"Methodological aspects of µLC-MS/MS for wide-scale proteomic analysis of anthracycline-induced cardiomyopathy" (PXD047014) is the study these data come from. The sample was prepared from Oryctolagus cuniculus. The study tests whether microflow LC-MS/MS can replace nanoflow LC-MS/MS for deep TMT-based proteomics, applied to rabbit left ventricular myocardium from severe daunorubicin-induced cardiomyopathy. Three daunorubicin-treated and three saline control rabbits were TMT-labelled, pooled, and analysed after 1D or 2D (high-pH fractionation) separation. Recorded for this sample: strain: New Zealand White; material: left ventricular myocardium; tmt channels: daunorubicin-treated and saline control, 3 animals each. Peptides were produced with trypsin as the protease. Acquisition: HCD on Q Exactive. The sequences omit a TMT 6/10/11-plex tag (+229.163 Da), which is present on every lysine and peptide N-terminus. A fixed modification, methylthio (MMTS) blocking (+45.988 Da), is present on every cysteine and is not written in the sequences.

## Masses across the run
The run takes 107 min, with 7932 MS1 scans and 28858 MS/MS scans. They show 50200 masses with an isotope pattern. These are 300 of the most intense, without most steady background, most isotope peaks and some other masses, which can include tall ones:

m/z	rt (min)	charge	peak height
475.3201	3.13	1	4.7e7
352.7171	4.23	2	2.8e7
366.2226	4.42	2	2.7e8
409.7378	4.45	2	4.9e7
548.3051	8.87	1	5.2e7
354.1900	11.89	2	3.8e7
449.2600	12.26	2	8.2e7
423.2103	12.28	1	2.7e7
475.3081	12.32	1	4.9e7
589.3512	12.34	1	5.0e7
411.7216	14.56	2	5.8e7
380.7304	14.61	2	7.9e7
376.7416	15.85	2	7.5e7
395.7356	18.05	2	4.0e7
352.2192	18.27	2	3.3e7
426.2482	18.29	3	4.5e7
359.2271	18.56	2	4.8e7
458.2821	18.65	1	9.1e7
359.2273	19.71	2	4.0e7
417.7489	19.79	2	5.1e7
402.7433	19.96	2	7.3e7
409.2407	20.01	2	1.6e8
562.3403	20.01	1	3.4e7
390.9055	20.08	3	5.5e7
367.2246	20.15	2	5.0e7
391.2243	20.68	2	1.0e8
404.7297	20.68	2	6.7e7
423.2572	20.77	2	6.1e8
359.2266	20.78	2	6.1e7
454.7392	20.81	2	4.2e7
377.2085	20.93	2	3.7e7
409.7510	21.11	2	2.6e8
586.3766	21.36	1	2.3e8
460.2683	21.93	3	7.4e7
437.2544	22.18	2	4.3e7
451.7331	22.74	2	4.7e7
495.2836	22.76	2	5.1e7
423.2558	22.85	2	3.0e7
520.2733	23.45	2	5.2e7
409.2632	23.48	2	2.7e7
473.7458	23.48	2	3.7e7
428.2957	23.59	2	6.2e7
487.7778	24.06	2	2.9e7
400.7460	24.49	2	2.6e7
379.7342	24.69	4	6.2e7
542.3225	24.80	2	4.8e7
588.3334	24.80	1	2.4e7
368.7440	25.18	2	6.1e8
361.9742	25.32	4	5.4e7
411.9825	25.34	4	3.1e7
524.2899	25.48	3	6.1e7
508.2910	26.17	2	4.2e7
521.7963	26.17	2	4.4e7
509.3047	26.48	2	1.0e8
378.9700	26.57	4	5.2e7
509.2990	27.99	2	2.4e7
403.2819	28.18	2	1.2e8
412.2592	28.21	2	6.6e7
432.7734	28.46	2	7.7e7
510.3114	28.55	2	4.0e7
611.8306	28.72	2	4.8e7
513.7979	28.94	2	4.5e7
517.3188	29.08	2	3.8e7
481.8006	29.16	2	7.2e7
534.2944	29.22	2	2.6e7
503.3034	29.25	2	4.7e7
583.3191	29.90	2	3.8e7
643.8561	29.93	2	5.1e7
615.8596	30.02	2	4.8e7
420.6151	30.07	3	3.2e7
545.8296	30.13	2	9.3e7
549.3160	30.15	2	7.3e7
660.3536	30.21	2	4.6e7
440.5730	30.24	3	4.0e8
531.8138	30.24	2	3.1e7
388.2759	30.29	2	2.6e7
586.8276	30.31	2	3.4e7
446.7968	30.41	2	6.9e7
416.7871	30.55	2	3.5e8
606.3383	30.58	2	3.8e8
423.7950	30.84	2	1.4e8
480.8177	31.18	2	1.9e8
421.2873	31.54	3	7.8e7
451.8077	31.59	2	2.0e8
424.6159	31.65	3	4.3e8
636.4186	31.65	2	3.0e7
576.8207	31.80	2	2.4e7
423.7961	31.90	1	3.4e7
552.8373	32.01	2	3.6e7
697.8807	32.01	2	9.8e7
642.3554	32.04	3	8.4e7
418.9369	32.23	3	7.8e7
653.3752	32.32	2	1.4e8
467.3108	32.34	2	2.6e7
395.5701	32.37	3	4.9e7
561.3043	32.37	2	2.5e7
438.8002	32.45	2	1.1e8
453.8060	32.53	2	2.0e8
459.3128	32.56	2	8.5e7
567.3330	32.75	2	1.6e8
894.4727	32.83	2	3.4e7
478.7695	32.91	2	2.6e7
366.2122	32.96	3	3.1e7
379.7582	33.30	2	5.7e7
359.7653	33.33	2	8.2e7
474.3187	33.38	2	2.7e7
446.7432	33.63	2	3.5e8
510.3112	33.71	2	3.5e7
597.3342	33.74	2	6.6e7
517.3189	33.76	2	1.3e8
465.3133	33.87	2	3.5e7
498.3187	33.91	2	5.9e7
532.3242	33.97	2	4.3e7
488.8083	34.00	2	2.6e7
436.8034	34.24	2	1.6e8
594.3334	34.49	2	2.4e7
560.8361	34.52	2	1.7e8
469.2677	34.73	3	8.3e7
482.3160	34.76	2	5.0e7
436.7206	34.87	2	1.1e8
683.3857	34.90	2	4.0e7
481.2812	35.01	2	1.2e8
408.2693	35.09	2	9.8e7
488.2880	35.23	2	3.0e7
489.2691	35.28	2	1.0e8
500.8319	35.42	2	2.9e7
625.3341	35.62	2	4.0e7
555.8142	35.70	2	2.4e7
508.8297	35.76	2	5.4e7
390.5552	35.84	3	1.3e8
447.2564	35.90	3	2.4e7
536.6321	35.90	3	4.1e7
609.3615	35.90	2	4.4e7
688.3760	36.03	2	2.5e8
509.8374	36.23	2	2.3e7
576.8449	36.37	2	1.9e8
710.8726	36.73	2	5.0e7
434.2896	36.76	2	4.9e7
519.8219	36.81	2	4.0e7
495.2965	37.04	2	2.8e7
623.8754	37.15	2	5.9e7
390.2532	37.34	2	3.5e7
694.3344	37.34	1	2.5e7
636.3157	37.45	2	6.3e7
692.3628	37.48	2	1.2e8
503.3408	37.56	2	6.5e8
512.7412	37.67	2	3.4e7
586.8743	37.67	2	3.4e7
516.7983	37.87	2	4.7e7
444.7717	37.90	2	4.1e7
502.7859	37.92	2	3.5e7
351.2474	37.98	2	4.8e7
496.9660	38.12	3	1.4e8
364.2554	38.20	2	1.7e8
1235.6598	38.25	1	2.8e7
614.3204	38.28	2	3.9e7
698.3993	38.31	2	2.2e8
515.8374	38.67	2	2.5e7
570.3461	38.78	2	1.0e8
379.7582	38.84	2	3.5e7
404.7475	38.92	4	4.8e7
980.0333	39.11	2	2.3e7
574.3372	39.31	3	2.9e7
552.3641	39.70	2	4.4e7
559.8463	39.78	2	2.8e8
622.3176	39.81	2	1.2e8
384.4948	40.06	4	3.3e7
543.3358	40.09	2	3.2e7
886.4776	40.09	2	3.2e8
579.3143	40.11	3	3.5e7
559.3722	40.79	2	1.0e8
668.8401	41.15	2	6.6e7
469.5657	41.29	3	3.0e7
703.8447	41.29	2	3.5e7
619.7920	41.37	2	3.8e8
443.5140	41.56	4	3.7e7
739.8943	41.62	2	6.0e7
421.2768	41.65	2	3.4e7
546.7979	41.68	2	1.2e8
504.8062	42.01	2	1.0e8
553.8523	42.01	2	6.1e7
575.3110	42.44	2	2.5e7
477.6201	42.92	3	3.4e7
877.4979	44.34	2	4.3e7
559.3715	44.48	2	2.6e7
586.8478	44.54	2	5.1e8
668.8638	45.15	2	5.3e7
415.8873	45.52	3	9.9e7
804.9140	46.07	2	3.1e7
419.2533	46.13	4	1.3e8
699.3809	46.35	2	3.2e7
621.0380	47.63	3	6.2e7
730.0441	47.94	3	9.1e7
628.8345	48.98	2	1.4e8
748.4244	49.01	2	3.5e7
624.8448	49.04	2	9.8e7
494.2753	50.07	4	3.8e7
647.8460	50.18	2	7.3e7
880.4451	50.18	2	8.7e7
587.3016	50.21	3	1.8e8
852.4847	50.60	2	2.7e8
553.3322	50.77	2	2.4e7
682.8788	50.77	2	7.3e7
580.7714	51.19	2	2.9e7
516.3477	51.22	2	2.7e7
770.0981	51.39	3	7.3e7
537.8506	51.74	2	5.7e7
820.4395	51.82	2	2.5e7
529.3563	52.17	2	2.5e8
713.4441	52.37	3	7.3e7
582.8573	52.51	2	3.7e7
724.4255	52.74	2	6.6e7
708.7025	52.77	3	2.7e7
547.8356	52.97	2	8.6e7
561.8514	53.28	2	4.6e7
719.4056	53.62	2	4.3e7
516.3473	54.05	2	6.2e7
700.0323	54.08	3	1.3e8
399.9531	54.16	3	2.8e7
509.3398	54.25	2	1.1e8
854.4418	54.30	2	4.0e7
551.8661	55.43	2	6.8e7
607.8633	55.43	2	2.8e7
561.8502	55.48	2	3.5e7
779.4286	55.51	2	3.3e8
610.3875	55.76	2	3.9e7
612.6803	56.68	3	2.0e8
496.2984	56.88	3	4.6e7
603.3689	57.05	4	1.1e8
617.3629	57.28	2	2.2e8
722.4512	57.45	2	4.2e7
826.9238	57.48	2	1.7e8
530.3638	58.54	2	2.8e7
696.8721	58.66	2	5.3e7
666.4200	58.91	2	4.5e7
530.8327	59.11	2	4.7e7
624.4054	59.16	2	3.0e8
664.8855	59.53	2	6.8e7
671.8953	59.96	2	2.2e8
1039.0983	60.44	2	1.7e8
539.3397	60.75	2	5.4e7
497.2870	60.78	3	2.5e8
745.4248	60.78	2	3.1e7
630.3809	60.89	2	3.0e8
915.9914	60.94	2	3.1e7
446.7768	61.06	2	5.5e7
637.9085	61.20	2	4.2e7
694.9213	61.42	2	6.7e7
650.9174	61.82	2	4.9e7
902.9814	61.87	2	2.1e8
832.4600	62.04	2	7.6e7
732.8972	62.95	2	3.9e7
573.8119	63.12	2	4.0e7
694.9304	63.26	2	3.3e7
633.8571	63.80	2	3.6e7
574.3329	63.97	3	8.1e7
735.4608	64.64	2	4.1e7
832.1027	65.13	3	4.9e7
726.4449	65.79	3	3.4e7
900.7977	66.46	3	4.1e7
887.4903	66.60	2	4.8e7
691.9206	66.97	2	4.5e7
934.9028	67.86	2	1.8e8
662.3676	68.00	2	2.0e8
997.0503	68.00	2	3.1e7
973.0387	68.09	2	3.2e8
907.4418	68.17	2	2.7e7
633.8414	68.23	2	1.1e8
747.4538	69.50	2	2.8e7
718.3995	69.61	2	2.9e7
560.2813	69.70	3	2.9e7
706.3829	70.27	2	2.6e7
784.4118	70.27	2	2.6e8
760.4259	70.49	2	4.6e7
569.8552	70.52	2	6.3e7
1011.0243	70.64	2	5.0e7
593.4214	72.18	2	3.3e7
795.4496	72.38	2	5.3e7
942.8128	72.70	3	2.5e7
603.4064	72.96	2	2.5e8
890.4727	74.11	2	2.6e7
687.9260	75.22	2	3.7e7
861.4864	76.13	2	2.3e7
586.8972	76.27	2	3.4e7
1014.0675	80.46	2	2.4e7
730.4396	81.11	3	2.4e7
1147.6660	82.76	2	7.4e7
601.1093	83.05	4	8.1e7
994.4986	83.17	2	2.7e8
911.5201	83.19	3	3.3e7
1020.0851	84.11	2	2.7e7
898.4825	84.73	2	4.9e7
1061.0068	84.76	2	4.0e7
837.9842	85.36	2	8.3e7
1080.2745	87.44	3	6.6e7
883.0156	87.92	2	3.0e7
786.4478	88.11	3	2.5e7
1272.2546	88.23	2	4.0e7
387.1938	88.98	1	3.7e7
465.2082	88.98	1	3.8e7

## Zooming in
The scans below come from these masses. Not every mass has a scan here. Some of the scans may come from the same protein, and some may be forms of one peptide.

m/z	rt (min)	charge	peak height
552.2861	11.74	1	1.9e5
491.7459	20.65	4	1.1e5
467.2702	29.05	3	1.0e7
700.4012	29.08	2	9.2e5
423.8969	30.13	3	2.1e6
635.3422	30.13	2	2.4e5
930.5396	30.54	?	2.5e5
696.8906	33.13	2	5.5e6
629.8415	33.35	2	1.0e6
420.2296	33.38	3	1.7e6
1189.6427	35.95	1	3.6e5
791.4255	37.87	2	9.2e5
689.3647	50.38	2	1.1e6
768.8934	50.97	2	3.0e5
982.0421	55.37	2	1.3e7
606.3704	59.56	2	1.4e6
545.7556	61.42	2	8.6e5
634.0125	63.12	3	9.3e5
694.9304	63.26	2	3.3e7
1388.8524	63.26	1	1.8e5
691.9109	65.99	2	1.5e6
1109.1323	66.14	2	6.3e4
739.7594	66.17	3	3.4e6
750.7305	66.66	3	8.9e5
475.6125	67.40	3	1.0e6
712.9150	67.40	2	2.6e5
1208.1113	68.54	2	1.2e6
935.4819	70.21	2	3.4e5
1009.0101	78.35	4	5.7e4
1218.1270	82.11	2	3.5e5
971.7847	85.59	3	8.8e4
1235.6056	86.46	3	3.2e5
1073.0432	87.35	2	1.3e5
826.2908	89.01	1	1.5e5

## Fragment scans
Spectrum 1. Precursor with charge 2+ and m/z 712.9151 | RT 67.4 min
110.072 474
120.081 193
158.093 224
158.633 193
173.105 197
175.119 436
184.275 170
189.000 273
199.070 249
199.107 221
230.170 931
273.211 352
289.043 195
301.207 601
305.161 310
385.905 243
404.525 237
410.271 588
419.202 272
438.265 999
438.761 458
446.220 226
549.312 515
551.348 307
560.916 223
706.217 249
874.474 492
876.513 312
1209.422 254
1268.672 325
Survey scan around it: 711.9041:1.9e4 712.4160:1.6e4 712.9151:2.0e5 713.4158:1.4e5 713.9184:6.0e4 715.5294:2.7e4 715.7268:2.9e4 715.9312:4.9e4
Peaks accounted for: y1+ +R = 175.119, y4+ +INF = 549.312, y7+ +PLD = 874.474, b1+ +A = 301.207, b2+ +H = 438.265, b3+ +L = 551.348, b6+ +PLD = 876.513, b6++ = 438.761, y1-NH3+ = 158.093, y2-NH3+ = 305.161, y3-NH3+ = 419.202, a1+ = 273.211, a2+ = 410.271, Imm-H = 110.072, Imm-F = 120.081, tag ion = 230.170
Top candidate: AHLPLDINFR (98%)

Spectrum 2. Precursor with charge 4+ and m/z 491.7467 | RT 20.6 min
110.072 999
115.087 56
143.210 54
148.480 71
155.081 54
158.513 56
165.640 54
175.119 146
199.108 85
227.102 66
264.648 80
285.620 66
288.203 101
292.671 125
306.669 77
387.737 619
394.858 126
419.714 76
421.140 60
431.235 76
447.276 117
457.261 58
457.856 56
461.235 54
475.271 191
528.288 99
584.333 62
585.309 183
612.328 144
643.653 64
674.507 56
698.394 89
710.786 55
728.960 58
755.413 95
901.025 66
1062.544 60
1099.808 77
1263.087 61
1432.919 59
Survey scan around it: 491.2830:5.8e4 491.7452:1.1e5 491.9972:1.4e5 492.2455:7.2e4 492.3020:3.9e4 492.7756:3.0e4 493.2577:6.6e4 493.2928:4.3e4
Peaks accounted for: y1+ +R = 175.119, y3+ +QQ = 431.235, y4+ +P = 528.288, y4++ = 264.648, y5+ +G = 585.309, y6+ +L = 698.394, y7+ +G = 755.413, b3+ +ASS = 475.271, b4+ +H = 612.328, b4++ = 306.669, b6++ +PE = 419.714, y10-CH4SO+ = 1062.544, b3-H2O+ = 457.261, a3+ = 447.276, a4+ = 584.333, internal-GP = 155.081, internal-PE-CO = 199.108, internal-PE = 227.102, Imm-H = 110.072
Top candidate: ASSHPEM(+15.99)SHGLGPQQR (99%)

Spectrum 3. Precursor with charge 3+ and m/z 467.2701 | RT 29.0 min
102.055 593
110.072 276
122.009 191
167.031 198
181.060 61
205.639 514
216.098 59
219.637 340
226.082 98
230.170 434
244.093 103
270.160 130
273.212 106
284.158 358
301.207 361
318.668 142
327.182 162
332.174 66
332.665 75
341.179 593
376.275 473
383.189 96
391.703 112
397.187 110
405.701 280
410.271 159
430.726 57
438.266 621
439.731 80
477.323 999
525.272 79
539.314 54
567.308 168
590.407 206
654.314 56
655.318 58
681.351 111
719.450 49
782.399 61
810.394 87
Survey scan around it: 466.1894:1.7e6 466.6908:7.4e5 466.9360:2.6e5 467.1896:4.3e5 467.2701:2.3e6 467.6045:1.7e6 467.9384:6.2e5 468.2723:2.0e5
Peaks accounted for: y1+ +K = 376.275, y2+ +T = 477.323, y3+ +I = 590.407, y4+ +E = 719.450, b1+ +A = 301.207, b2+ +H = 438.266, b2++ = 219.637, b3+ +E = 567.308, b3++ = 284.158, b4+ +N = 681.351, b4++ = 341.179, b5+ +E = 810.394, b5++ = 405.701, b4-H2O++ = 332.174, b4-NH3++ = 332.665, b5-NH3++ = 397.187, a1+ = 273.212, a2+ = 410.271, a3+ = 539.314, a5+ = 782.399, internal-EN-CO = 216.098, internal-EN-H2O = 226.082, internal-EN = 244.093, Imm-E = 102.055, Imm-H = 110.072, tag ion = 230.170
Top candidate: AHENEITK (99%)

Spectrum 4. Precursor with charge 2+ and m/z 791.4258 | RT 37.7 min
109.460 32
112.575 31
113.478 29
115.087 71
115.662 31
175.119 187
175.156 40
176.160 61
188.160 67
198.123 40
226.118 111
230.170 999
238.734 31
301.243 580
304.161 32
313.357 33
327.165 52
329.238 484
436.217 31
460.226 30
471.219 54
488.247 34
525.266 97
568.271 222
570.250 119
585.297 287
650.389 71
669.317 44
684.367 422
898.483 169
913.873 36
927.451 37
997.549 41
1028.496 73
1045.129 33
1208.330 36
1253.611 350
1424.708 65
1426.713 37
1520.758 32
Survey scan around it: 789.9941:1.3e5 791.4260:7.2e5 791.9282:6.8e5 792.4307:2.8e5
Peaks accounted for: y1+ +R = 175.119, y2+ +E = 304.161, y4+ +PS = 488.247, y5+ +P = 585.297, y6+ +V = 684.367, y8+ +QD = 927.451, y9+ +T = 1028.496, y11+ +PQ = 1253.611, b1+ +V = 329.238, b6+ = 898.483, b7+ +V = 997.549, y4-NH3+ = 471.219, y5-NH3+ = 568.271, a1+ = 301.243, internal-PQ-CO = 198.123, internal-PQ = 226.118, internal-PQT = 327.165, internal-PQTQD = 570.250, internal-PQTQDV = 669.317, tag ion = 230.170
Top candidate: VPQTQDVPPSER (99%)

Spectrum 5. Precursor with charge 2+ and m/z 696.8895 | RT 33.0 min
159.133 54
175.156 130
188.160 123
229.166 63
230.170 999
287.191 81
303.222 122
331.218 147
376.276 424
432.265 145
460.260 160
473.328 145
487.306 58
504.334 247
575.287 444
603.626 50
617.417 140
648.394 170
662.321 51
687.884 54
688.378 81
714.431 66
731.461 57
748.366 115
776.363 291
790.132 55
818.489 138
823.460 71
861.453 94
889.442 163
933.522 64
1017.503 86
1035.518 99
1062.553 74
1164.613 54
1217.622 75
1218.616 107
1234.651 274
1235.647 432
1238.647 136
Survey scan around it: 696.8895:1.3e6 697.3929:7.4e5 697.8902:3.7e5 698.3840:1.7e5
Peaks accounted for: y1+ +K = 376.276, y2+ +Q = 504.334, y3+ +L = 617.417, y4+ +N = 731.461, y5+ +S = 818.489, y6+ +D = 933.522, y7+ +E = 1062.553, b1+ +T = 331.218, b2+ +E = 460.260, b3+ +D = 575.287, b4+ +S = 662.321, b5+ +N = 776.363, b6+ +L = 889.442, b7+ +Q = 1017.503, y2-NH3+ = 487.306, y4-NH3+ = 714.431, a1+ = 303.222, a2+ = 432.265, a5+ = 748.366, a6+ = 861.453, precursor-H2O++ = 687.884, precursor-NH3++ = 688.378, tag ion = 230.170
Top candidate: TEDSNLQK (99%)

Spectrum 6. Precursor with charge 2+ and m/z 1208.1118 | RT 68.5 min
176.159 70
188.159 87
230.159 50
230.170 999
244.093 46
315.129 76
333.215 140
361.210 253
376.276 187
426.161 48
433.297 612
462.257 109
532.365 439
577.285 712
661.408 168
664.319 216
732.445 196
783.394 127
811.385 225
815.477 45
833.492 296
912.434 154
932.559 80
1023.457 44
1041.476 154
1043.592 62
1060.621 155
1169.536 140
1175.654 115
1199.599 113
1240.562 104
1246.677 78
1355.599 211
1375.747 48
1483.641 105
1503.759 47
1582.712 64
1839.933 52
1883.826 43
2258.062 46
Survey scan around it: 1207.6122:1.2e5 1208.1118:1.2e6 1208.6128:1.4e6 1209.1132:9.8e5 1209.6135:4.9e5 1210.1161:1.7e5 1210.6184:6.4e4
Peaks accounted for: y1+ +K = 376.276, y2+ +G = 433.297, y3+ +V = 532.365, y4+ +E = 661.408, y5+ +A = 732.445, y6+ +T = 833.492, y7+ +V = 932.559, y8+ +Q = 1060.621, y9+ +D = 1175.654, y10+ +A = 1246.677, b1+ +M = 361.210, b2+ +T = 462.257, b3+ +D = 577.285, b4+ +S = 664.319, b5+ +F = 811.385, b6+ +T = 912.434, b7+ +E = 1041.476, b8+ +Q = 1169.536, b9+ +A = 1240.562, b10+ +D = 1355.599, b12+ +QV = 1582.712, y6-H2O+ = 815.477, y8-NH3+ = 1043.592, b7-H2O+ = 1023.457, a1+ = 333.215, a5+ = 783.394, precursor-NH3++ = 1199.599, internal-DQ = 244.093, internal-QAD = 315.129, tag ion = 230.170
Top candidate: MTDSFTEQADQVTAEVGK (99%)

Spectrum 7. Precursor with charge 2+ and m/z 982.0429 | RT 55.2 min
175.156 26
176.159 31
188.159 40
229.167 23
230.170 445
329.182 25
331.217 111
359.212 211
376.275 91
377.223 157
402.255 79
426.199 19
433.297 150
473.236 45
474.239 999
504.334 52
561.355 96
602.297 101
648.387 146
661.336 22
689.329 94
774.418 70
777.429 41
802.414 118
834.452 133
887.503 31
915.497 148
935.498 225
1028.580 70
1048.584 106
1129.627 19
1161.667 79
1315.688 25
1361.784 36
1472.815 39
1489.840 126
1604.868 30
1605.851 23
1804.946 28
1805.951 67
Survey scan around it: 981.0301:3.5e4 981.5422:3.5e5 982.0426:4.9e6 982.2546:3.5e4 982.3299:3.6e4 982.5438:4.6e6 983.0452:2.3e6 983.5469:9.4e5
Peaks accounted for: y8+ = 935.498, y9+ +L = 1048.584, y13+ = 1489.840, y14+ +D = 1604.868, b1+ +E = 359.212, b2+ +D = 474.239, b6+ = 915.497, b7+ +L = 1028.580, y13-NH3+ = 1472.815, a1+ = 331.217, a6+ = 887.503, internal-QLS = 329.182, tag ion = 230.170
Top candidate: EDLQLSLGNTLFIDR (40%); or EDLQSLLGNTLFIDR (25%)
The peaks leave doubt about the order of one residue pair.

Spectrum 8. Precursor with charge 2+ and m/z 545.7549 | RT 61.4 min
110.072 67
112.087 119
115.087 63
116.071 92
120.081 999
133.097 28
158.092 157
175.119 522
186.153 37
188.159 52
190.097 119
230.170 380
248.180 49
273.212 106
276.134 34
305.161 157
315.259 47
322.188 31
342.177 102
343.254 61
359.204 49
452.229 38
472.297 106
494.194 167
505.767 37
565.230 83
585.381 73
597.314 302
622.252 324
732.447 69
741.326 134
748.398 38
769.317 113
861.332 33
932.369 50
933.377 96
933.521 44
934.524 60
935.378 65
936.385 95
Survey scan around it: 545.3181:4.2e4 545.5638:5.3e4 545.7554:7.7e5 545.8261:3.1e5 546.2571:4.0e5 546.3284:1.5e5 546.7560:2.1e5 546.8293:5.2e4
Peaks accounted for: y1+ +R = 175.119, y2+ +F = 322.188, y5+ +AGF = 597.314, b2+ +CD = 494.194, b3+ +A = 565.230, b4+ +G = 622.252, b5+ +F = 769.317, y1-NH3+ = 158.092, y2-NH3+ = 305.161, y3-NH3+ = 452.229, a5+ = 741.326, internal-AGF = 276.134, Imm-R-NH3 = 112.087, Imm-F = 120.081, tag ion = 230.170
Top candidate: CDAGFFR (95%)

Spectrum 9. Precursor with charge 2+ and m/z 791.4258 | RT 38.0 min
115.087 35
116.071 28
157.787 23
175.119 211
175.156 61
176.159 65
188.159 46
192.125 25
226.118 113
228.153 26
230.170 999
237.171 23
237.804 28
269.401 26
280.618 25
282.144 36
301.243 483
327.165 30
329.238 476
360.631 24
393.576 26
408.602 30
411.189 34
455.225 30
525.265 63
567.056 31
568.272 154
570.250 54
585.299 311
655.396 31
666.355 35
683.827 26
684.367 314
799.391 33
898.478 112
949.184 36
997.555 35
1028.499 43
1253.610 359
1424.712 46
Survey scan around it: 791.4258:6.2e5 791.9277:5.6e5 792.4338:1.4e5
The same precursor as scan 4 and at about the same time. The peaks in common include that scan's b1+, b6+, b7+, y1+, y5+, y6+, y9+ and y11+.
Peaks accounted for: y1+ +R = 175.119, y5+ = 585.299, y6+ +V = 684.367, y7+ +D = 799.391, y9+ +TQ = 1028.499, y11+ +PQ = 1253.610, b1+ +V = 329.238, b4+ +PQT = 655.396, b6+ +QD = 898.478, b7+ +V = 997.555, y5-NH3+ = 568.272, y6-H2O+ = 666.355, y8-H2O++ = 455.225, a1+ = 301.243, internal-PQ = 226.118, internal-PPS = 282.144, internal-PQT = 327.165, internal-PPSE = 411.189, internal-PQTQD = 570.250, tag ion = 230.170
Top candidate: VPQTQDVPPSER (99%)

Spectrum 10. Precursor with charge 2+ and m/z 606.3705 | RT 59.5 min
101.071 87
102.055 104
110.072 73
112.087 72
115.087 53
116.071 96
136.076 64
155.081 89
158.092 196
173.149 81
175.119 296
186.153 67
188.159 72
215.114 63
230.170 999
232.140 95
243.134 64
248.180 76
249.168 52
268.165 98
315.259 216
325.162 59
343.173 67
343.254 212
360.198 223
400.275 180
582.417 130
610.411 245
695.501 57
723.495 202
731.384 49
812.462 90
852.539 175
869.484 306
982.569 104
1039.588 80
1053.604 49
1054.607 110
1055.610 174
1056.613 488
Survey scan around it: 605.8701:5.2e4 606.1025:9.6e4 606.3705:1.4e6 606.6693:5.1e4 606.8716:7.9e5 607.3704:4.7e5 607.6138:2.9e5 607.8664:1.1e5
Peaks accounted for: y1+ +R = 175.119, y2+ +G = 232.140, y3+ +Q = 360.198, y7+ = 812.462, y8+ +G = 869.484, b1+ +L = 343.254, b2+ +G = 400.275, b4+ +PL = 610.411, b5+ +L = 723.495, b6+ +E = 852.539, y1-NH3+ = 158.092, y2-NH3+ = 215.114, y3-NH3+ = 343.173, a1+ = 315.259, a4+ = 582.417, a5+ = 695.501, internal-GP = 155.081, internal-LE = 243.134, internal-GPL = 268.165, Imm-Q = 101.071, Imm-E = 102.055, Imm-R-NH3 = 112.087, tag ion = 230.170
Top candidate: LGPLLEQGR (99%)

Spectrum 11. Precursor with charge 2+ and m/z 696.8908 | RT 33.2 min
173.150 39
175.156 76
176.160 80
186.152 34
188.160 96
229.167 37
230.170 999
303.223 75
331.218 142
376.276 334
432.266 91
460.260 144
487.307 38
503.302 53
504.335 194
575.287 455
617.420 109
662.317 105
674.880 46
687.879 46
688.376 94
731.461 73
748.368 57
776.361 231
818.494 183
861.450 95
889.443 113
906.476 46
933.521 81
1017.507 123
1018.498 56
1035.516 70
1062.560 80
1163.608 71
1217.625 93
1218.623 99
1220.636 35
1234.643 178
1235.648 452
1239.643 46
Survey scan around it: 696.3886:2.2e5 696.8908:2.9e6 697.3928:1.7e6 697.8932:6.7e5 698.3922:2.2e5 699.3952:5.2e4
Same precursor as scan 5 and at about the same time. Shared peaks include that scan's b7+, y1+, y2+, y3+, y4+, y5+, y6+ and y7+.
Peaks accounted for: y1+ +K = 376.276, y2+ +Q = 504.335, y3+ +L = 617.420, y4+ +N = 731.461, y5+ +S = 818.494, y6+ +D = 933.521, y7+ +E = 1062.560, b1+ +T = 331.218, b2+ +E = 460.260, b3+ +D = 575.287, b4+ +S = 662.317, b5+ +N = 776.361, b6+ +L = 889.443, b7+ +Q = 1017.507, y2-NH3+ = 487.307, a1+ = 303.223, a2+ = 432.266, a5+ = 748.368, a6+ = 861.450, precursor-H2O++ = 687.879, precursor-NH3++ = 688.376, tag ion = 230.170
Top candidate: TEDSNLQK (99%)

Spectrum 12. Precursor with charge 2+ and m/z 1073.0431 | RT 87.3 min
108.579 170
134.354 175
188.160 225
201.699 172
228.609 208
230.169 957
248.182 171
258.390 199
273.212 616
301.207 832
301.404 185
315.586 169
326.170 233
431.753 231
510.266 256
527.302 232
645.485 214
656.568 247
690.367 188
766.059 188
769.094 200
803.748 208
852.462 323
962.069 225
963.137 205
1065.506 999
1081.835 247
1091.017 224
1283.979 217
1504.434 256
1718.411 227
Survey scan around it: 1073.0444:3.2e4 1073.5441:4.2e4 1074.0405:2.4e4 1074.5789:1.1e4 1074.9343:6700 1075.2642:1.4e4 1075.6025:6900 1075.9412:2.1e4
Peaks accounted for: y9+ = 1065.506, b1+ +A = 301.207, b3+ +PE = 527.302, b6+ +LPD = 852.462, a1+ = 273.212, internal-LPD = 326.170, tag ion = 230.169
Top candidate: APELPDLDMLGPVCPFR (90%)

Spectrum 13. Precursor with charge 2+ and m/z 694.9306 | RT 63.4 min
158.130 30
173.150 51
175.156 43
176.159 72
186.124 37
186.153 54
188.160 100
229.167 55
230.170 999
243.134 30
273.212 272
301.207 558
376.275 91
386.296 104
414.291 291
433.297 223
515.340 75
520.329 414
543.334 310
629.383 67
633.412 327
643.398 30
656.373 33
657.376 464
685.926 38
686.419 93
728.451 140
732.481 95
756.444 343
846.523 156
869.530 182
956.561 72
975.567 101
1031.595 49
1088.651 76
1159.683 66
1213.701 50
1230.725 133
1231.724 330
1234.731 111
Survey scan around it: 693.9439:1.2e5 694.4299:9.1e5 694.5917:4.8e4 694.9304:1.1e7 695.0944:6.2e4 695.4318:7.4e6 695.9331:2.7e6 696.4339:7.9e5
Peaks accounted for: y1+ +K = 376.275, y2+ +G = 433.297, y3+ +S = 520.329, y4+ +L = 633.412, y5+ +V = 732.481, y6+ +N = 846.523, y7+ +E = 975.567, y8+ +L = 1088.651, b1+ +A = 301.207, b2+ +L = 414.291, b3+ +E = 543.334, b4+ +N = 657.376, b5+ +V = 756.444, b6+ +L = 869.530, b7+ +S = 956.561, a1+ = 273.212, a2+ = 386.296, a3+ = 515.340, a4+ = 629.383, a5+ = 728.451, precursor-H2O++ = 685.926, precursor-NH3++ = 686.419, internal-LE = 243.134, tag ion = 230.170
Top candidate: ALENVLSGK (99%)

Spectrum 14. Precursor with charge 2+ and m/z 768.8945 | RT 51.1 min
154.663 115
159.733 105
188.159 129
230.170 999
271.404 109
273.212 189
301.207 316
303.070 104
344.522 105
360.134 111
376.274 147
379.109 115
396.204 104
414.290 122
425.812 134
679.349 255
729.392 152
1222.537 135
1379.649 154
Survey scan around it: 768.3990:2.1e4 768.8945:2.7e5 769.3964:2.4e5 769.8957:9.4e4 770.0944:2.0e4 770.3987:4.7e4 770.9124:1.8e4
Peaks accounted for: y1+ +K = 376.274, y4+ +PGC = 679.349, b1+ +A = 301.207, b2+ +L = 414.290, b5+ +AED = 729.392, a1+ = 273.212, tag ion = 230.170
Top candidate: ALAEDEPGCK (90%)

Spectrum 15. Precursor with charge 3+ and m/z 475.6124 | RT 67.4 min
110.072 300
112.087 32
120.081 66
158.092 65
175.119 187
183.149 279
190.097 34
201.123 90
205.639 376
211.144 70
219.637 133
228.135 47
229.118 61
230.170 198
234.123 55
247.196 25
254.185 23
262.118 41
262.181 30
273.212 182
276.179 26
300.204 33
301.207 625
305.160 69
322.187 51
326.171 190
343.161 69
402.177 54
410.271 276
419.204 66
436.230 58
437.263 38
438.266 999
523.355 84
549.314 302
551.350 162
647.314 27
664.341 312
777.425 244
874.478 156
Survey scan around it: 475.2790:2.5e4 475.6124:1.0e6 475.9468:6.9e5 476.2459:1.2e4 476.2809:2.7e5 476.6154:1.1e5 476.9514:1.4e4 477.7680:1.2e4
The same neutral mass as scan 1, in a different charge state and at about the same time. The peaks in common include scan 1's b1+, b2+, b3+, y1+, y4+ and y7+.
Peaks accounted for: y1+ +R = 175.119, y2+ +F = 322.187, y3+ +N = 436.230, y4+ +I = 549.314, y5+ +D = 664.341, y6+ +L = 777.425, y7+ +P = 874.478, b1+ +A = 301.207, b2+ +H = 438.266, b2++ = 219.637, b3+ +L = 551.350, b3++ = 276.179, y1-NH3+ = 158.092, y2-NH3+ = 305.160, y3-NH3+ = 419.204, y5-NH3+ = 647.314, a1+ = 273.212, a2+ = 410.271, a3+ = 523.355, internal-LP-CO = 183.149, internal-LD-CO = 201.123, internal-LP = 211.144, internal-IN = 228.135, internal-LD = 229.118, internal-NF-CO = 234.123, internal-NF = 262.118, internal-PLD = 326.171, internal-DIN = 343.161, Imm-H = 110.072, Imm-R-NH3 = 112.087, Imm-F = 120.081, tag ion = 230.170
Top candidate: AHLPLDINFR (99%)

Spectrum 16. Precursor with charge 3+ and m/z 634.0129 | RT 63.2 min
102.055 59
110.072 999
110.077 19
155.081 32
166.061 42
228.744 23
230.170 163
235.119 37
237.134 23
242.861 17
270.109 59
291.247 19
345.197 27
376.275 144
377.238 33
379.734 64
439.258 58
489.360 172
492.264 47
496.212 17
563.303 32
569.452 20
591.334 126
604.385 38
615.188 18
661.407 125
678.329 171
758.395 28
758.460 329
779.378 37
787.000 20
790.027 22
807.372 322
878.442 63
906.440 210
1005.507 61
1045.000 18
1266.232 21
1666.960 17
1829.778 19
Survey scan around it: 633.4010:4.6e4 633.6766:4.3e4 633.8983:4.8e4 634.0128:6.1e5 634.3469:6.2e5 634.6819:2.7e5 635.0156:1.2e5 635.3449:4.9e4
Peaks accounted for: y1+ +K = 376.275, y2+ +L = 489.360, y3+ +D = 604.385, y4+ +G = 661.407, y5+ +P = 758.460, y5++ = 379.734, b1+ +D = 345.197, b2+ +F = 492.264, b3+ +A = 563.303, b4+ +D = 678.329, b5+ +E = 807.372, b6+ +V = 906.440, b7+ +V = 1005.507, y6-H2O++ = 439.258, a5+ = 779.378, a6+ = 878.442, internal-PG = 155.081, internal-HP = 235.119, internal-VH = 237.134, internal-PGD = 270.109, Imm-E = 102.055, Imm-H = 110.072, tag ion = 230.170
Top candidate: DFADEVVHPGDLK (99%)

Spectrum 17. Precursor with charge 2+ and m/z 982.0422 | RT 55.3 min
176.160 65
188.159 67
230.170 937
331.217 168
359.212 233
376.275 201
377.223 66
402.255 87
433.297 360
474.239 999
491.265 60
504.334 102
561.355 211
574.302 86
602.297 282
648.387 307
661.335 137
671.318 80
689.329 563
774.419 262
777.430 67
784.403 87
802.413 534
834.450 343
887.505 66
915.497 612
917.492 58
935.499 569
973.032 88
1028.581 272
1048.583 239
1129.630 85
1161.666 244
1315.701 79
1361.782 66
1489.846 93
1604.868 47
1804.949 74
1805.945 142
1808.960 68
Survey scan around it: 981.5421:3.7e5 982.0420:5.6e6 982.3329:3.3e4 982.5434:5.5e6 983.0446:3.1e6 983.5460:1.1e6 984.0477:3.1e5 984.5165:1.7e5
Peaks accounted for: y8+ = 935.499, y9+ +L = 1048.583, y10+ +L = 1161.666, y13+ +LQS = 1489.846, y14+ +D = 1604.868, b1+ +E = 359.212, b2+ +D = 474.239, b5+ +LQS = 802.413, b6+ +L = 915.497, b7+ +L = 1028.581, y8-H2O+ = 917.492, b5-H2O+ = 784.403, a1+ = 331.217, a5+ = 774.419, a6+ = 887.505, precursor-H2O++ = 973.032, tag ion = 230.170
Top candidate: EDLQSLLGNTLFIDR (70%)

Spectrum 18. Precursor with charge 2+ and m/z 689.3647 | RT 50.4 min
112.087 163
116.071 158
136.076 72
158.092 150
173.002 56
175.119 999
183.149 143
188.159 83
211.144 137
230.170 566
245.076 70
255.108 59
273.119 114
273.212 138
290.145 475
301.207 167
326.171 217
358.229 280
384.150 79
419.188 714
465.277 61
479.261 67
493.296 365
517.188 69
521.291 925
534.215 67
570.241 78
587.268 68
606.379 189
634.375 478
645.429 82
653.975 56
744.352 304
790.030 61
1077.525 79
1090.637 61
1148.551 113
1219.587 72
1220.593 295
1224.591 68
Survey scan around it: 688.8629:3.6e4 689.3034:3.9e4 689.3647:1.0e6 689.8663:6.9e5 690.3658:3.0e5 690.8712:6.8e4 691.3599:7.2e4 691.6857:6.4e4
Peaks accounted for: y1+ +R = 175.119, y2+ +D = 290.145, y3+ +E = 419.188, y4+ +D = 534.215, y6+ +PI = 744.352, y9+ +GYI = 1077.525, b1+ +A = 301.207, b2+ +G = 358.229, b3+ +Y = 521.291, b4+ +I = 634.375, y1-NH3+ = 158.092, y2-NH3+ = 273.119, y4-NH3+ = 517.188, a1+ = 273.212, a3+ = 493.296, a4+ = 606.379, internal-IP-CO = 183.149, internal-IP = 211.144, internal-DE = 245.076, internal-PID = 326.171, internal-PIDED = 570.241, Imm-R-NH3 = 112.087, Imm-Y = 136.076, tag ion = 230.170
Top candidate: AGYIPIDEDR (99%)

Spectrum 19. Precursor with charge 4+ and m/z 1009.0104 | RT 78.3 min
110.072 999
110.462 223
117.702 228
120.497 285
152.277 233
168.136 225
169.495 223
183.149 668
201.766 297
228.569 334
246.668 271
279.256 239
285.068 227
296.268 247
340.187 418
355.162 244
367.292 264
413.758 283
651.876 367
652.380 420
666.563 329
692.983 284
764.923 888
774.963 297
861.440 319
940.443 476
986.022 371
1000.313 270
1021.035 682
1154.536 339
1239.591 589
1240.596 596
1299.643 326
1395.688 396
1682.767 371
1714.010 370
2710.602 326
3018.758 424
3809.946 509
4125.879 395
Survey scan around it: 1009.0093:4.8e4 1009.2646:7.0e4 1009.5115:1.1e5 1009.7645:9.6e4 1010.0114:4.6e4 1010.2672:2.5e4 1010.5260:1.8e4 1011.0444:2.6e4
Peaks accounted for: y8+ = 940.443, y11+ +GLE = 1239.591, y13+ +GV = 1395.688, b11++ = 651.876, b13++ +PE = 764.923, b19++ = 1021.035, internal-PLE = 340.187, Imm-H = 110.072, b11++ 13C = 652.380, y11+ 13C = 1240.596
Top candidate: WLAPGVLHGAAPEPEGTGAPLEEEGVGLEEEEGLHAR (60%)

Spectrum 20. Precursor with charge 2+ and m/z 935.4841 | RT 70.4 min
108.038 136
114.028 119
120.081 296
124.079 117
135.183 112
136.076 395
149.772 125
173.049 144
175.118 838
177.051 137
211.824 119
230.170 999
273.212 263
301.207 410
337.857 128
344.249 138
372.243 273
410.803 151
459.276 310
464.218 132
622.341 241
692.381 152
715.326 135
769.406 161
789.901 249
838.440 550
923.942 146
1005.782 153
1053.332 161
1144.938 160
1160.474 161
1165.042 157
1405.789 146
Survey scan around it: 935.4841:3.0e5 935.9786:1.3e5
Peaks accounted for: y1+ +R = 175.118, y8+ = 838.440, b1+ +A = 301.207, b2+ +A = 372.243, b3+ +S = 459.276, b4+ +Y = 622.341, b5+ +F = 769.406, a1+ = 273.212, a2+ = 344.249, Imm-F = 120.081, Imm-Y = 136.076, tag ion = 230.170
Top candidate: AASYFFDGSSYAVVR selected as M+1 (90%)

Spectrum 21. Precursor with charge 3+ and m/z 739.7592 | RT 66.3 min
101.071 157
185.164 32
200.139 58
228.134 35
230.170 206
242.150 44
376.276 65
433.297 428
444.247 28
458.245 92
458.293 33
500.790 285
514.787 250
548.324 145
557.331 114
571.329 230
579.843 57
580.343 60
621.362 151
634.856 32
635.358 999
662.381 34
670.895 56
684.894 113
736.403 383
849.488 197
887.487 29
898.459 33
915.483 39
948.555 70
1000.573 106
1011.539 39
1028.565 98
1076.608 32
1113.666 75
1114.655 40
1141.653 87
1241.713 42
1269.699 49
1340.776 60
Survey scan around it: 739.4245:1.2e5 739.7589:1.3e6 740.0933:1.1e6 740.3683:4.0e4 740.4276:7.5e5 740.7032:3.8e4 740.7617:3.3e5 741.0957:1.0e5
Peaks accounted for: y1+ +K = 376.276, y2+ +G = 433.297, y3+ +D = 548.324, y4+ +S = 635.358, y5+ +T = 736.403, y6+ +I = 849.488, y7+ +V = 948.555, y8+ +Q = 1076.608, b7+ = 915.483, b7++ = 458.245, b8+ +L = 1028.565, b8++ = 514.787, b9+ +I = 1141.653, b9++ = 571.329, b10+ +Q = 1269.699, b11++ +V = 684.894, b2-NH3++ = 242.150, b3-NH3+ = 580.343, b7-NH3+ = 898.459, b8-NH3+ = 1011.539, a7+ = 887.487, a8+ = 1000.573, a10+ = 1241.713, internal-QV-CO = 200.139, internal-QV = 228.134, Imm-Q = 101.071, tag ion = 230.170
Top candidate: NRPSSGSLIQVITSDGK (99%)

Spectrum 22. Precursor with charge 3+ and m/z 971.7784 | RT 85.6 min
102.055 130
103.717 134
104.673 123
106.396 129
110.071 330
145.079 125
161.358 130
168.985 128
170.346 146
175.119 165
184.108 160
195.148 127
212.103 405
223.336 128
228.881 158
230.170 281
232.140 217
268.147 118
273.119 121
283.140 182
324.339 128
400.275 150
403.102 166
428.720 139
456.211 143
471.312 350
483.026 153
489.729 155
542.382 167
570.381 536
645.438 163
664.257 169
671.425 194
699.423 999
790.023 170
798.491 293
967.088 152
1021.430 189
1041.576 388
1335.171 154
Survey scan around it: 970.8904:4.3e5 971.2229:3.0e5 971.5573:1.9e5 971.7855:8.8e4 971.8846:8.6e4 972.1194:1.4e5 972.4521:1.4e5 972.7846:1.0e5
Peaks accounted for: y1+ +R = 175.119, y2+ +G = 232.140, y8+ = 1021.430, b2+ +GI = 400.275, b3+ +A = 471.312, b4+ +V = 570.381, b5+ +E = 699.423, b6+ +V = 798.491, b8+ +QD = 1041.576, a4+ = 542.382, a5+ = 671.425, internal-PN-CO = 184.108, internal-PN = 212.103, internal-PNA = 283.140, Imm-E = 102.055, Imm-H = 110.071, tag ion = 230.170
Top candidate: GIAVEVQDTPNACATFNFLCHEGR (90%)

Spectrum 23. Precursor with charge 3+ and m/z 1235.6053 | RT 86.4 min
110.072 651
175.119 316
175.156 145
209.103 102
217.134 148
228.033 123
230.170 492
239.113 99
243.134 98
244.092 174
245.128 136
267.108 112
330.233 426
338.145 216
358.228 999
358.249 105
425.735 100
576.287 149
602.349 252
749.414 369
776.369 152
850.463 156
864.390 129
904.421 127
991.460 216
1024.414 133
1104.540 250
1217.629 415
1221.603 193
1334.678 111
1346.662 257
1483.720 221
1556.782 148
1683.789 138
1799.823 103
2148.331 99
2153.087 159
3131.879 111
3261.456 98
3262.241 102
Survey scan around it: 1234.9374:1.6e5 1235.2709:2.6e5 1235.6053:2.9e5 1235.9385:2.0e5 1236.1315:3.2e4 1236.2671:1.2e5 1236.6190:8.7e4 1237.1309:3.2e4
Peaks accounted for: y1+ +R = 175.119, y3++ +WQ = 245.128, y4+ +S = 576.287, y6+ +AE = 776.369, y7+ +Q = 904.421, y8+ +S = 991.460, y9+ +L = 1104.540, y10+ +L = 1217.629, y11+ +E = 1346.662, y12+ +H = 1483.720, y14+ +EA = 1683.789, b1+ +Q = 358.228, b3+ +PF = 602.349, b4+ +F = 749.414, b5+ +T = 850.463, b8+ +QQD = 1221.603, b9+ +L = 1334.678, a1+ = 330.233, internal-AH = 209.103, internal-HE-CO = 239.113, internal-EL = 243.134, internal-QD = 244.092, internal-HE = 267.108, internal-EAH = 338.145, Imm-H = 110.072, tag ion = 230.170
Top candidate: QPFFTQQDLVNEEVDEAHELLSQAESWQR selected as M+2 (98%)

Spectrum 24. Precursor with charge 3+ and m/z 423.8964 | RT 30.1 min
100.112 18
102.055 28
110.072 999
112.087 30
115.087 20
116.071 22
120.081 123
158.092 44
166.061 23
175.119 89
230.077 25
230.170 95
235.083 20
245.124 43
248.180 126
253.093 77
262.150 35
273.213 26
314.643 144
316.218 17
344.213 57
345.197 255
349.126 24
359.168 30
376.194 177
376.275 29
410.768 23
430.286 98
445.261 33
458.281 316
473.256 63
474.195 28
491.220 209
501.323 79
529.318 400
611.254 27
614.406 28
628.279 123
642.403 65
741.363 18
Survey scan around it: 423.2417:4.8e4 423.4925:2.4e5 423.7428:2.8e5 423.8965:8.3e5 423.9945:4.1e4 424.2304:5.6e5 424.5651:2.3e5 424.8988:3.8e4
Peaks accounted for: y1+ +R = 175.119, y2+ +S = 262.150, y3+ +N = 376.194, y4+ +D = 491.220, y5+ +H = 628.279, y5++ = 314.643, y6+ +I = 741.363, b1+ +D = 345.197, b2+ +L = 458.281, b3+ +A = 529.318, b4+ +I = 642.403, y1-NH3+ = 158.092, y2-NH3+ = 245.124, y3-NH3+ = 359.168, y4-NH3+ = 474.195, y5-NH3+ = 611.254, a2+ = 430.286, a3+ = 501.323, a4+ = 614.406, internal-DN = 230.077, internal-HD = 253.093, Imm-H = 110.072, Imm-R-NH3 = 112.087, tag ion = 230.170
Top candidate: DLAIHDNSR (99%)

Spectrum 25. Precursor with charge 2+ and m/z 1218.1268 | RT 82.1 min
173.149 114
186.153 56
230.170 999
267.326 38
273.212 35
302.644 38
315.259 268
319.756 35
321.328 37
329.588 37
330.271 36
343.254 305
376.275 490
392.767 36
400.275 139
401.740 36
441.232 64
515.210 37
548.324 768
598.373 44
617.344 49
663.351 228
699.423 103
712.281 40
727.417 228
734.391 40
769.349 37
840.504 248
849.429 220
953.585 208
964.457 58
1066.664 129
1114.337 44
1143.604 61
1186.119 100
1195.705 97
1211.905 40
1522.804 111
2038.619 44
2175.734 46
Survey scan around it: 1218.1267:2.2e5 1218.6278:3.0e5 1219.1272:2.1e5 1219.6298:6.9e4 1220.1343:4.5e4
Peaks accounted for: y1+ +K = 376.275, y3+ +GD = 548.324, y4+ +N(+0.98) = 663.351, y5+ +W = 849.429, y6+ +D = 964.457, b1+ +I = 343.254, b2+ +G = 400.275, b4+ +PT = 598.373, b5+ +E = 727.417, b6+ +L = 840.504, b7+ +L = 953.585, b8+ +I = 1066.664, b9+ +E = 1195.705, a1+ = 315.259, a5+ = 699.423, precursor-CH4SO++ = 1186.119, internal-PTEL = 441.232, tag ion = 230.170
Top candidate: IGPTELLIEM(+15.99)EDWN(+0.98)GDK (99%)

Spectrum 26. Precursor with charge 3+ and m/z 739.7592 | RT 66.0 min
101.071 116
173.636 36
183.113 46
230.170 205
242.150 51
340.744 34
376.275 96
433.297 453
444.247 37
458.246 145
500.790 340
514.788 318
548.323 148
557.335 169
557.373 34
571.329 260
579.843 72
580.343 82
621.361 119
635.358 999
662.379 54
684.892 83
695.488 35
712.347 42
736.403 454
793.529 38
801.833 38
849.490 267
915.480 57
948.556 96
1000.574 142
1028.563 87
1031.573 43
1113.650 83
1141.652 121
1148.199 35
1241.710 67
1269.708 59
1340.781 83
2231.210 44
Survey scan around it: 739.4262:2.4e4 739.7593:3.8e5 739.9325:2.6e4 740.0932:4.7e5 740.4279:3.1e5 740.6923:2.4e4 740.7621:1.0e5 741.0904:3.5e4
Same precursor as scan 21 and at about the same time. Shared peaks include that scan's b11++, y1+, y2+, y3+, y4+, y5+, y6+ and y7+.
Peaks accounted for: y1+ +K = 376.275, y2+ +G = 433.297, y3+ +D = 548.323, y4+ +S = 635.358, y5+ +T = 736.403, y6+ +I = 849.490, y7+ +V = 948.556, b7+ = 915.480, b7++ = 458.246, b8+ +L = 1028.563, b8++ = 514.788, b9+ +I = 1141.652, b9++ = 571.329, b10+ +Q = 1269.708, b11++ +V = 684.892, b2-NH3++ = 242.150, b3-NH3+ = 580.343, a8+ = 1000.574, a9+ = 1113.650, a10+ = 1241.710, Imm-Q = 101.071, tag ion = 230.170
Top candidate: NRPSSGSLIQVITSDGK (99%)

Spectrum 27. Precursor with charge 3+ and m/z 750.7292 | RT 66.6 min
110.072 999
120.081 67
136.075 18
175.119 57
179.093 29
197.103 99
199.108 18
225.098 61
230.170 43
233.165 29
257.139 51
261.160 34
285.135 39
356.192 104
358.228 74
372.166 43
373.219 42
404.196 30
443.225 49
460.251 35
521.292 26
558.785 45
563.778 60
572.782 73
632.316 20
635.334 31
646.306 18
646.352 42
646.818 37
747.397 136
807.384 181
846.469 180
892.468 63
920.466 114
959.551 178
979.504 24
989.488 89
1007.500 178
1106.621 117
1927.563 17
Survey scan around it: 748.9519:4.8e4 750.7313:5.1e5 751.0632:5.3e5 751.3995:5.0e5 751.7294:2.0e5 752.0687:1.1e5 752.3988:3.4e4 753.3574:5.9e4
Peaks accounted for: y1+ +R = 175.119, y3+ +PT = 373.219, y4+ +S = 460.251, y6+ +SV = 646.352, y7+ +T = 747.397, y8+ +V = 846.469, y9+ +I = 959.551, y10+ +F = 1106.621, b1+ +Q = 358.228, b2+ +Y = 521.292, b3+ +N = 635.334, b5+ +DG = 807.384, b6+ +L = 920.466, b7+ +S = 1007.500, b8++ +H = 572.782, y3-NH3+ = 356.192, y4-NH3+ = 443.225, b7-H2O+ = 989.488, b8-H2O++ = 563.778, b16-NH3++ = 979.504, a6+ = 892.468, internal-SH-CO = 197.103, internal-PT = 199.108, internal-SH = 225.098, internal-FI-CO = 233.165, internal-HF-CO = 257.139, internal-FI = 261.160, internal-HF = 285.135, internal-SHF = 372.166, Imm-H = 110.072, Imm-F = 120.081, Imm-Y = 136.075, tag ion = 230.170
Top candidate: QYNDGLSHFIVTSVSPTR (99%)

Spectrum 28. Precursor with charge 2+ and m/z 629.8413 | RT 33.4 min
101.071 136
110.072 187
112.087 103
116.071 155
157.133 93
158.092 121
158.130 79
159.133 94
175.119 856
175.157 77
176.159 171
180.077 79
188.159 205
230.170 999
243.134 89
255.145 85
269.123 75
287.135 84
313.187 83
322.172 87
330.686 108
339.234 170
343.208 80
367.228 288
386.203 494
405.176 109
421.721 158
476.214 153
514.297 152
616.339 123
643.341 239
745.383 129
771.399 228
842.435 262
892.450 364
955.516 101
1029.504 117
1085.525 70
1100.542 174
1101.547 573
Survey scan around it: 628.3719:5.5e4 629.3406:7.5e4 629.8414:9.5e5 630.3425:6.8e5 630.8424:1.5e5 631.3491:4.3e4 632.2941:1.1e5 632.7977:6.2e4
Peaks accounted for: y1+ +R = 175.119, y5+ = 616.339, y6+ +E = 745.383, y7+ +F = 892.450, b1+ +H = 367.228, b2+ +F = 514.297, b3+ +E = 643.341, b4+ +Q = 771.399, b4++ = 386.203, b5+ +A = 842.435, b5++ = 421.721, b6+ +I = 955.516, y1-NH3+ = 158.092, y2-NH3+ = 287.135, a1+ = 339.234, internal-IE = 243.134, internal-QAI = 313.187, internal-FEQ = 405.176, internal-FEQA = 476.214, Imm-Q = 101.071, Imm-H = 110.072, Imm-R-NH3 = 112.087, tag ion = 230.170
Top candidate: HFEQAIER (99%)

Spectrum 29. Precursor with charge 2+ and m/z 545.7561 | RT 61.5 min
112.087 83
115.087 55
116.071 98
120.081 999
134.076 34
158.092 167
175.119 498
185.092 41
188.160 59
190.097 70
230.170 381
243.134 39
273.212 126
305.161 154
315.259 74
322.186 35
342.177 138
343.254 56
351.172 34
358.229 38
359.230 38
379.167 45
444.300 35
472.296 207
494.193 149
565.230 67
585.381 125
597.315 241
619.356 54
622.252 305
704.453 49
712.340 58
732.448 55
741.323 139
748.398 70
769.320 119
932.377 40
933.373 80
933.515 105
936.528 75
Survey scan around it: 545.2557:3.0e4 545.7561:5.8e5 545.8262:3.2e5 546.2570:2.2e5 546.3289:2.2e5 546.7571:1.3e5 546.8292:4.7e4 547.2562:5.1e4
The same precursor as scan 8 and at about the same time. Recurring here: that scan's b2+, b3+, b4+, b5+, y1+, y2+ and y5+.
Peaks accounted for: y1+ +R = 175.119, y2+ +F = 322.186, y5+ +AGF = 597.315, y6+ +D = 712.340, b1+ +C = 379.167, b2+ +D = 494.193, b3+ +A = 565.230, b4+ +G = 622.252, b5+ +F = 769.320, y1-NH3+ = 158.092, y2-NH3+ = 305.161, a1+ = 351.172, a5+ = 741.323, Imm-R-NH3 = 112.087, Imm-F = 120.081, tag ion = 230.170
Top candidate: CDAGFFR (99%)

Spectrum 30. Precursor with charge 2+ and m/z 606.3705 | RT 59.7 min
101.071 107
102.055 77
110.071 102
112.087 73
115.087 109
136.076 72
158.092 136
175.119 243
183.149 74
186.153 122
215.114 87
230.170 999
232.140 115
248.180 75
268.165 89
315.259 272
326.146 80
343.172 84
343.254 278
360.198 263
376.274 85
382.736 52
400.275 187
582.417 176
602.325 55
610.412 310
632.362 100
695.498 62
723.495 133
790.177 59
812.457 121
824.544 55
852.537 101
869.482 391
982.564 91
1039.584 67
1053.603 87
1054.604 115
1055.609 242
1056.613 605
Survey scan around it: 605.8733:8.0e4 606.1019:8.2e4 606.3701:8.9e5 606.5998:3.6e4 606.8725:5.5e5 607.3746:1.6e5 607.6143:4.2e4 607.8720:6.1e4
The same precursor as scan 10 and at about the same time. Shared peaks include scan 10's b4+, b5+, b6+, y1+, y2+, y3+, y7+ and y8+.
Peaks accounted for: y1+ +R = 175.119, y2+ +G = 232.140, y3+ +Q = 360.198, y5+ +LE = 602.325, y7+ +PL = 812.457, y8+ +G = 869.482, b1+ +L = 343.254, b2+ +G = 400.275, b4+ +PL = 610.412, b5+ +L = 723.495, b6+ +E = 852.537, y1-NH3+ = 158.092, y2-NH3+ = 215.114, y3-NH3+ = 343.172, a1+ = 315.259, a4+ = 582.417, a5+ = 695.498, a6+ = 824.544, internal-GPL = 268.165, Imm-Q = 101.071, Imm-E = 102.055, Imm-R-NH3 = 112.087, tag ion = 230.170
Top candidate: LGPLLEQGR (99%)

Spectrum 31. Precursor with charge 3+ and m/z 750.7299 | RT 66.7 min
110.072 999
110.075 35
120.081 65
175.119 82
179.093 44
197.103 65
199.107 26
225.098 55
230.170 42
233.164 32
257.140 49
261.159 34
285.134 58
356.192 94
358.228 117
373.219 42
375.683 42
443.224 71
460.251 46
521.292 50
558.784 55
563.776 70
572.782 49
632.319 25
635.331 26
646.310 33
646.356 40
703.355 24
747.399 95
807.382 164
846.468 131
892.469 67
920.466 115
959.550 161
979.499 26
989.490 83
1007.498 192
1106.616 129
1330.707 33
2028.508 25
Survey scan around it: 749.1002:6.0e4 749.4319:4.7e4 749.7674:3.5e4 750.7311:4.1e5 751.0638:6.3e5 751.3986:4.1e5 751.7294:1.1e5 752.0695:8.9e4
Same precursor as scan 27 and at about the same time. Shared peaks include scan 27's y1+, y3+, y4+, y6+, y7+, y8+, y9+ and y10+.
Peaks accounted for: y1+ +R = 175.119, y3+ +PT = 373.219, y4+ +S = 460.251, y6+ +SV = 646.356, y7+ +T = 747.399, y8+ +V = 846.468, y9+ +I = 959.550, y10+ +F = 1106.616, y12+ +SH = 1330.707, b1+ +Q = 358.228, b2+ +Y = 521.292, b3+ +N = 635.331, b5+ +DG = 807.382, b6+ +L = 920.466, b7+ +S = 1007.498, b8++ +H = 572.782, b9++ +F = 646.310, y3-NH3+ = 356.192, y4-NH3+ = 443.224, b7-H2O+ = 989.490, b8-H2O++ = 563.776, b16-NH3++ = 979.499, a6+ = 892.469, internal-SH-CO = 197.103, internal-PT = 199.107, internal-SH = 225.098, internal-FI-CO = 233.164, internal-HF-CO = 257.140, internal-FI = 261.159, internal-HF = 285.134, Imm-H = 110.072, Imm-F = 120.081, tag ion = 230.170
Top candidate: QYNDGLSHFIVTSVSPTR (99%)

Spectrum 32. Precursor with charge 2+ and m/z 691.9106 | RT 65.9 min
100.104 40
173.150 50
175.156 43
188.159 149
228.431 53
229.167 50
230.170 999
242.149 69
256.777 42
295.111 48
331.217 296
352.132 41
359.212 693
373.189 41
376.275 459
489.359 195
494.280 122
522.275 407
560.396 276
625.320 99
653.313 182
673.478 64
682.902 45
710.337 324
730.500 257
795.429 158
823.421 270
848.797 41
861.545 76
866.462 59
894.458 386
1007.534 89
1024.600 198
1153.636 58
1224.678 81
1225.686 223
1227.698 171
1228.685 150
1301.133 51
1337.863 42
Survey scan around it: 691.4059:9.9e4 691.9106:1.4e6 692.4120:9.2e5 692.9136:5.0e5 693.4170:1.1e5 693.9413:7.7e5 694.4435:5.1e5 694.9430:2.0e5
Peaks accounted for: y1+ +K = 376.275, y2+ +I = 489.359, y3+ +A = 560.396, y4+ +L = 673.478, y5+ +G = 730.500, y6+ +M = 861.545, y7+ +Y = 1024.600, b1+ +E = 359.212, b2+ +Y = 522.275, b3+ +M = 653.313, b4+ +G = 710.337, b5+ +L = 823.421, b6+ +A = 894.458, b7+ +I = 1007.534, a1+ = 331.217, a2+ = 494.280, a3+ = 625.320, a5+ = 795.429, a6+ = 866.462, precursor-H2O++ = 682.902, internal-GLA = 242.149, internal-YM = 295.111, internal-YMG = 352.132, internal-MGLA = 373.189, tag ion = 230.170
Top candidate: EYMGLAIK (99%)

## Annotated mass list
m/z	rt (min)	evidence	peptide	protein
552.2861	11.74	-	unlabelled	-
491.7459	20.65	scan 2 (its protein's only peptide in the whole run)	ASSHPEM(+15.99)SHGLGPQQR	MLIP (rests on one peptide)
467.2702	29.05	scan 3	AHENEITK	DCN
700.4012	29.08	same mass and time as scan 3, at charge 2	AHENEITK	DCN
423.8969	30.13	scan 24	DLAIHDNSR	UNC45B
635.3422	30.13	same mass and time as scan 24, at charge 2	DLAIHDNSR	UNC45B
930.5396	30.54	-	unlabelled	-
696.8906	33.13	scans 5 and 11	TEDSNLQK	SLC16A7
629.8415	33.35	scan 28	HFEQAIER	AFG3L2
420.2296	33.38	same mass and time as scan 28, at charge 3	HFEQAIER	AFG3L2
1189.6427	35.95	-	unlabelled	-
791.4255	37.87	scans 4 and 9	VPQTQDVPPSER	SLC16A7
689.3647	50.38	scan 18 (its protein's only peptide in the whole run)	AGYIPIDEDR	SGCB (rests on one peptide)
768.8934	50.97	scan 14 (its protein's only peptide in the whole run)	ALAEDEPGCK	CRPPA (rests on one peptide)
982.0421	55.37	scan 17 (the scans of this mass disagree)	EDLQSLLGNTLFIDR (uncertain)	-
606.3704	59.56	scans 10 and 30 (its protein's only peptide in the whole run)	LGPLLEQGR	a variant or close relative of APOE (rests on one peptide)
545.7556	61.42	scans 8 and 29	CDAGFFR	LAMA4
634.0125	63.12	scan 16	DFADEVVHPGDLK	YARS1
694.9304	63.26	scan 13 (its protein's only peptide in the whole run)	ALENVLSGK	NDUFA2 (rests on one peptide)
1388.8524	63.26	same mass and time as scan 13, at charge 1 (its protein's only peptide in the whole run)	ALENVLSGK	NDUFA2 (rests on one peptide)
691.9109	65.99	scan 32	EYMGLAIK	LAMA4
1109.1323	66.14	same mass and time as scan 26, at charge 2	NRPSSGSLIQVITSDGK	Dihydropteridine reductase (A0A0D3RIY6)
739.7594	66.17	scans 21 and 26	NRPSSGSLIQVITSDGK	Dihydropteridine reductase (A0A0D3RIY6)
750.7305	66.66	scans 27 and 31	QYNDGLSHFIVTSVSPTR	LAMA4
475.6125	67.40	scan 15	AHLPLDINFR	LAMA4
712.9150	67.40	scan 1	AHLPLDINFR	LAMA4
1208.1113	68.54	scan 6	MTDSFTEQADQVTAEVGK	Dihydropteridine reductase (A0A0D3RIY6)
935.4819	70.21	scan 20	AASYFFDGSSYAVVR selected as M+1	LAMA4
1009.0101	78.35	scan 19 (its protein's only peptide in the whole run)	WLAPGVLHGAAPEPEGTGAPLEEEGVGLEEEEGLHAR (uncertain)	Uncharacterized protein (G1T1I5), if the peptide is right (rests on one peptide)
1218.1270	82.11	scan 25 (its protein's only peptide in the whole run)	IGPTELLIEM(+15.99)EDWN(+0.98)GDK	FGB (rests on one peptide)
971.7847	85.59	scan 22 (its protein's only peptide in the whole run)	GIAVEVQDTPNACATFNFLCHEGR	NDUFAF3 (rests on one peptide)
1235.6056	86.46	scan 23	QPFFTQQDLVNEEVDEAHELLSQAESWQR selected as M+2	LAMA4
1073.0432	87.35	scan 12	APELPDLDMLGPVCPFR	DCN
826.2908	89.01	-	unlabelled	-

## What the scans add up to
- Scans 1, 8, 15, 20, 23, 27, 29, 31 and 32: 6 peptides of Laminin subunit alpha-4 (LAMA4, G1SXN3). These scans cover residues 67-73, 434-462, 802-809, 956-970, 1099-1108 and 1215-1232 of its 1732 residues.
- Scans 3 and 12: 2 peptides of Decorin (DCN, Q28888). These scans cover residues 42-58 and 158-165 of its 360 residues.
- Scans 4, 5, 9 and 11: 2 peptides of Monocarboxylate transporter 2 (SLC16A7, G1SIY0). These scans cover residues 215-222 and 469-480 of its 484 residues.
- Scans 6, 21 and 26: 2 peptides of Dihydropteridine reductase (A0A0D3RIY6). These scans cover residues 56-73 and 220-236 of its 244 residues.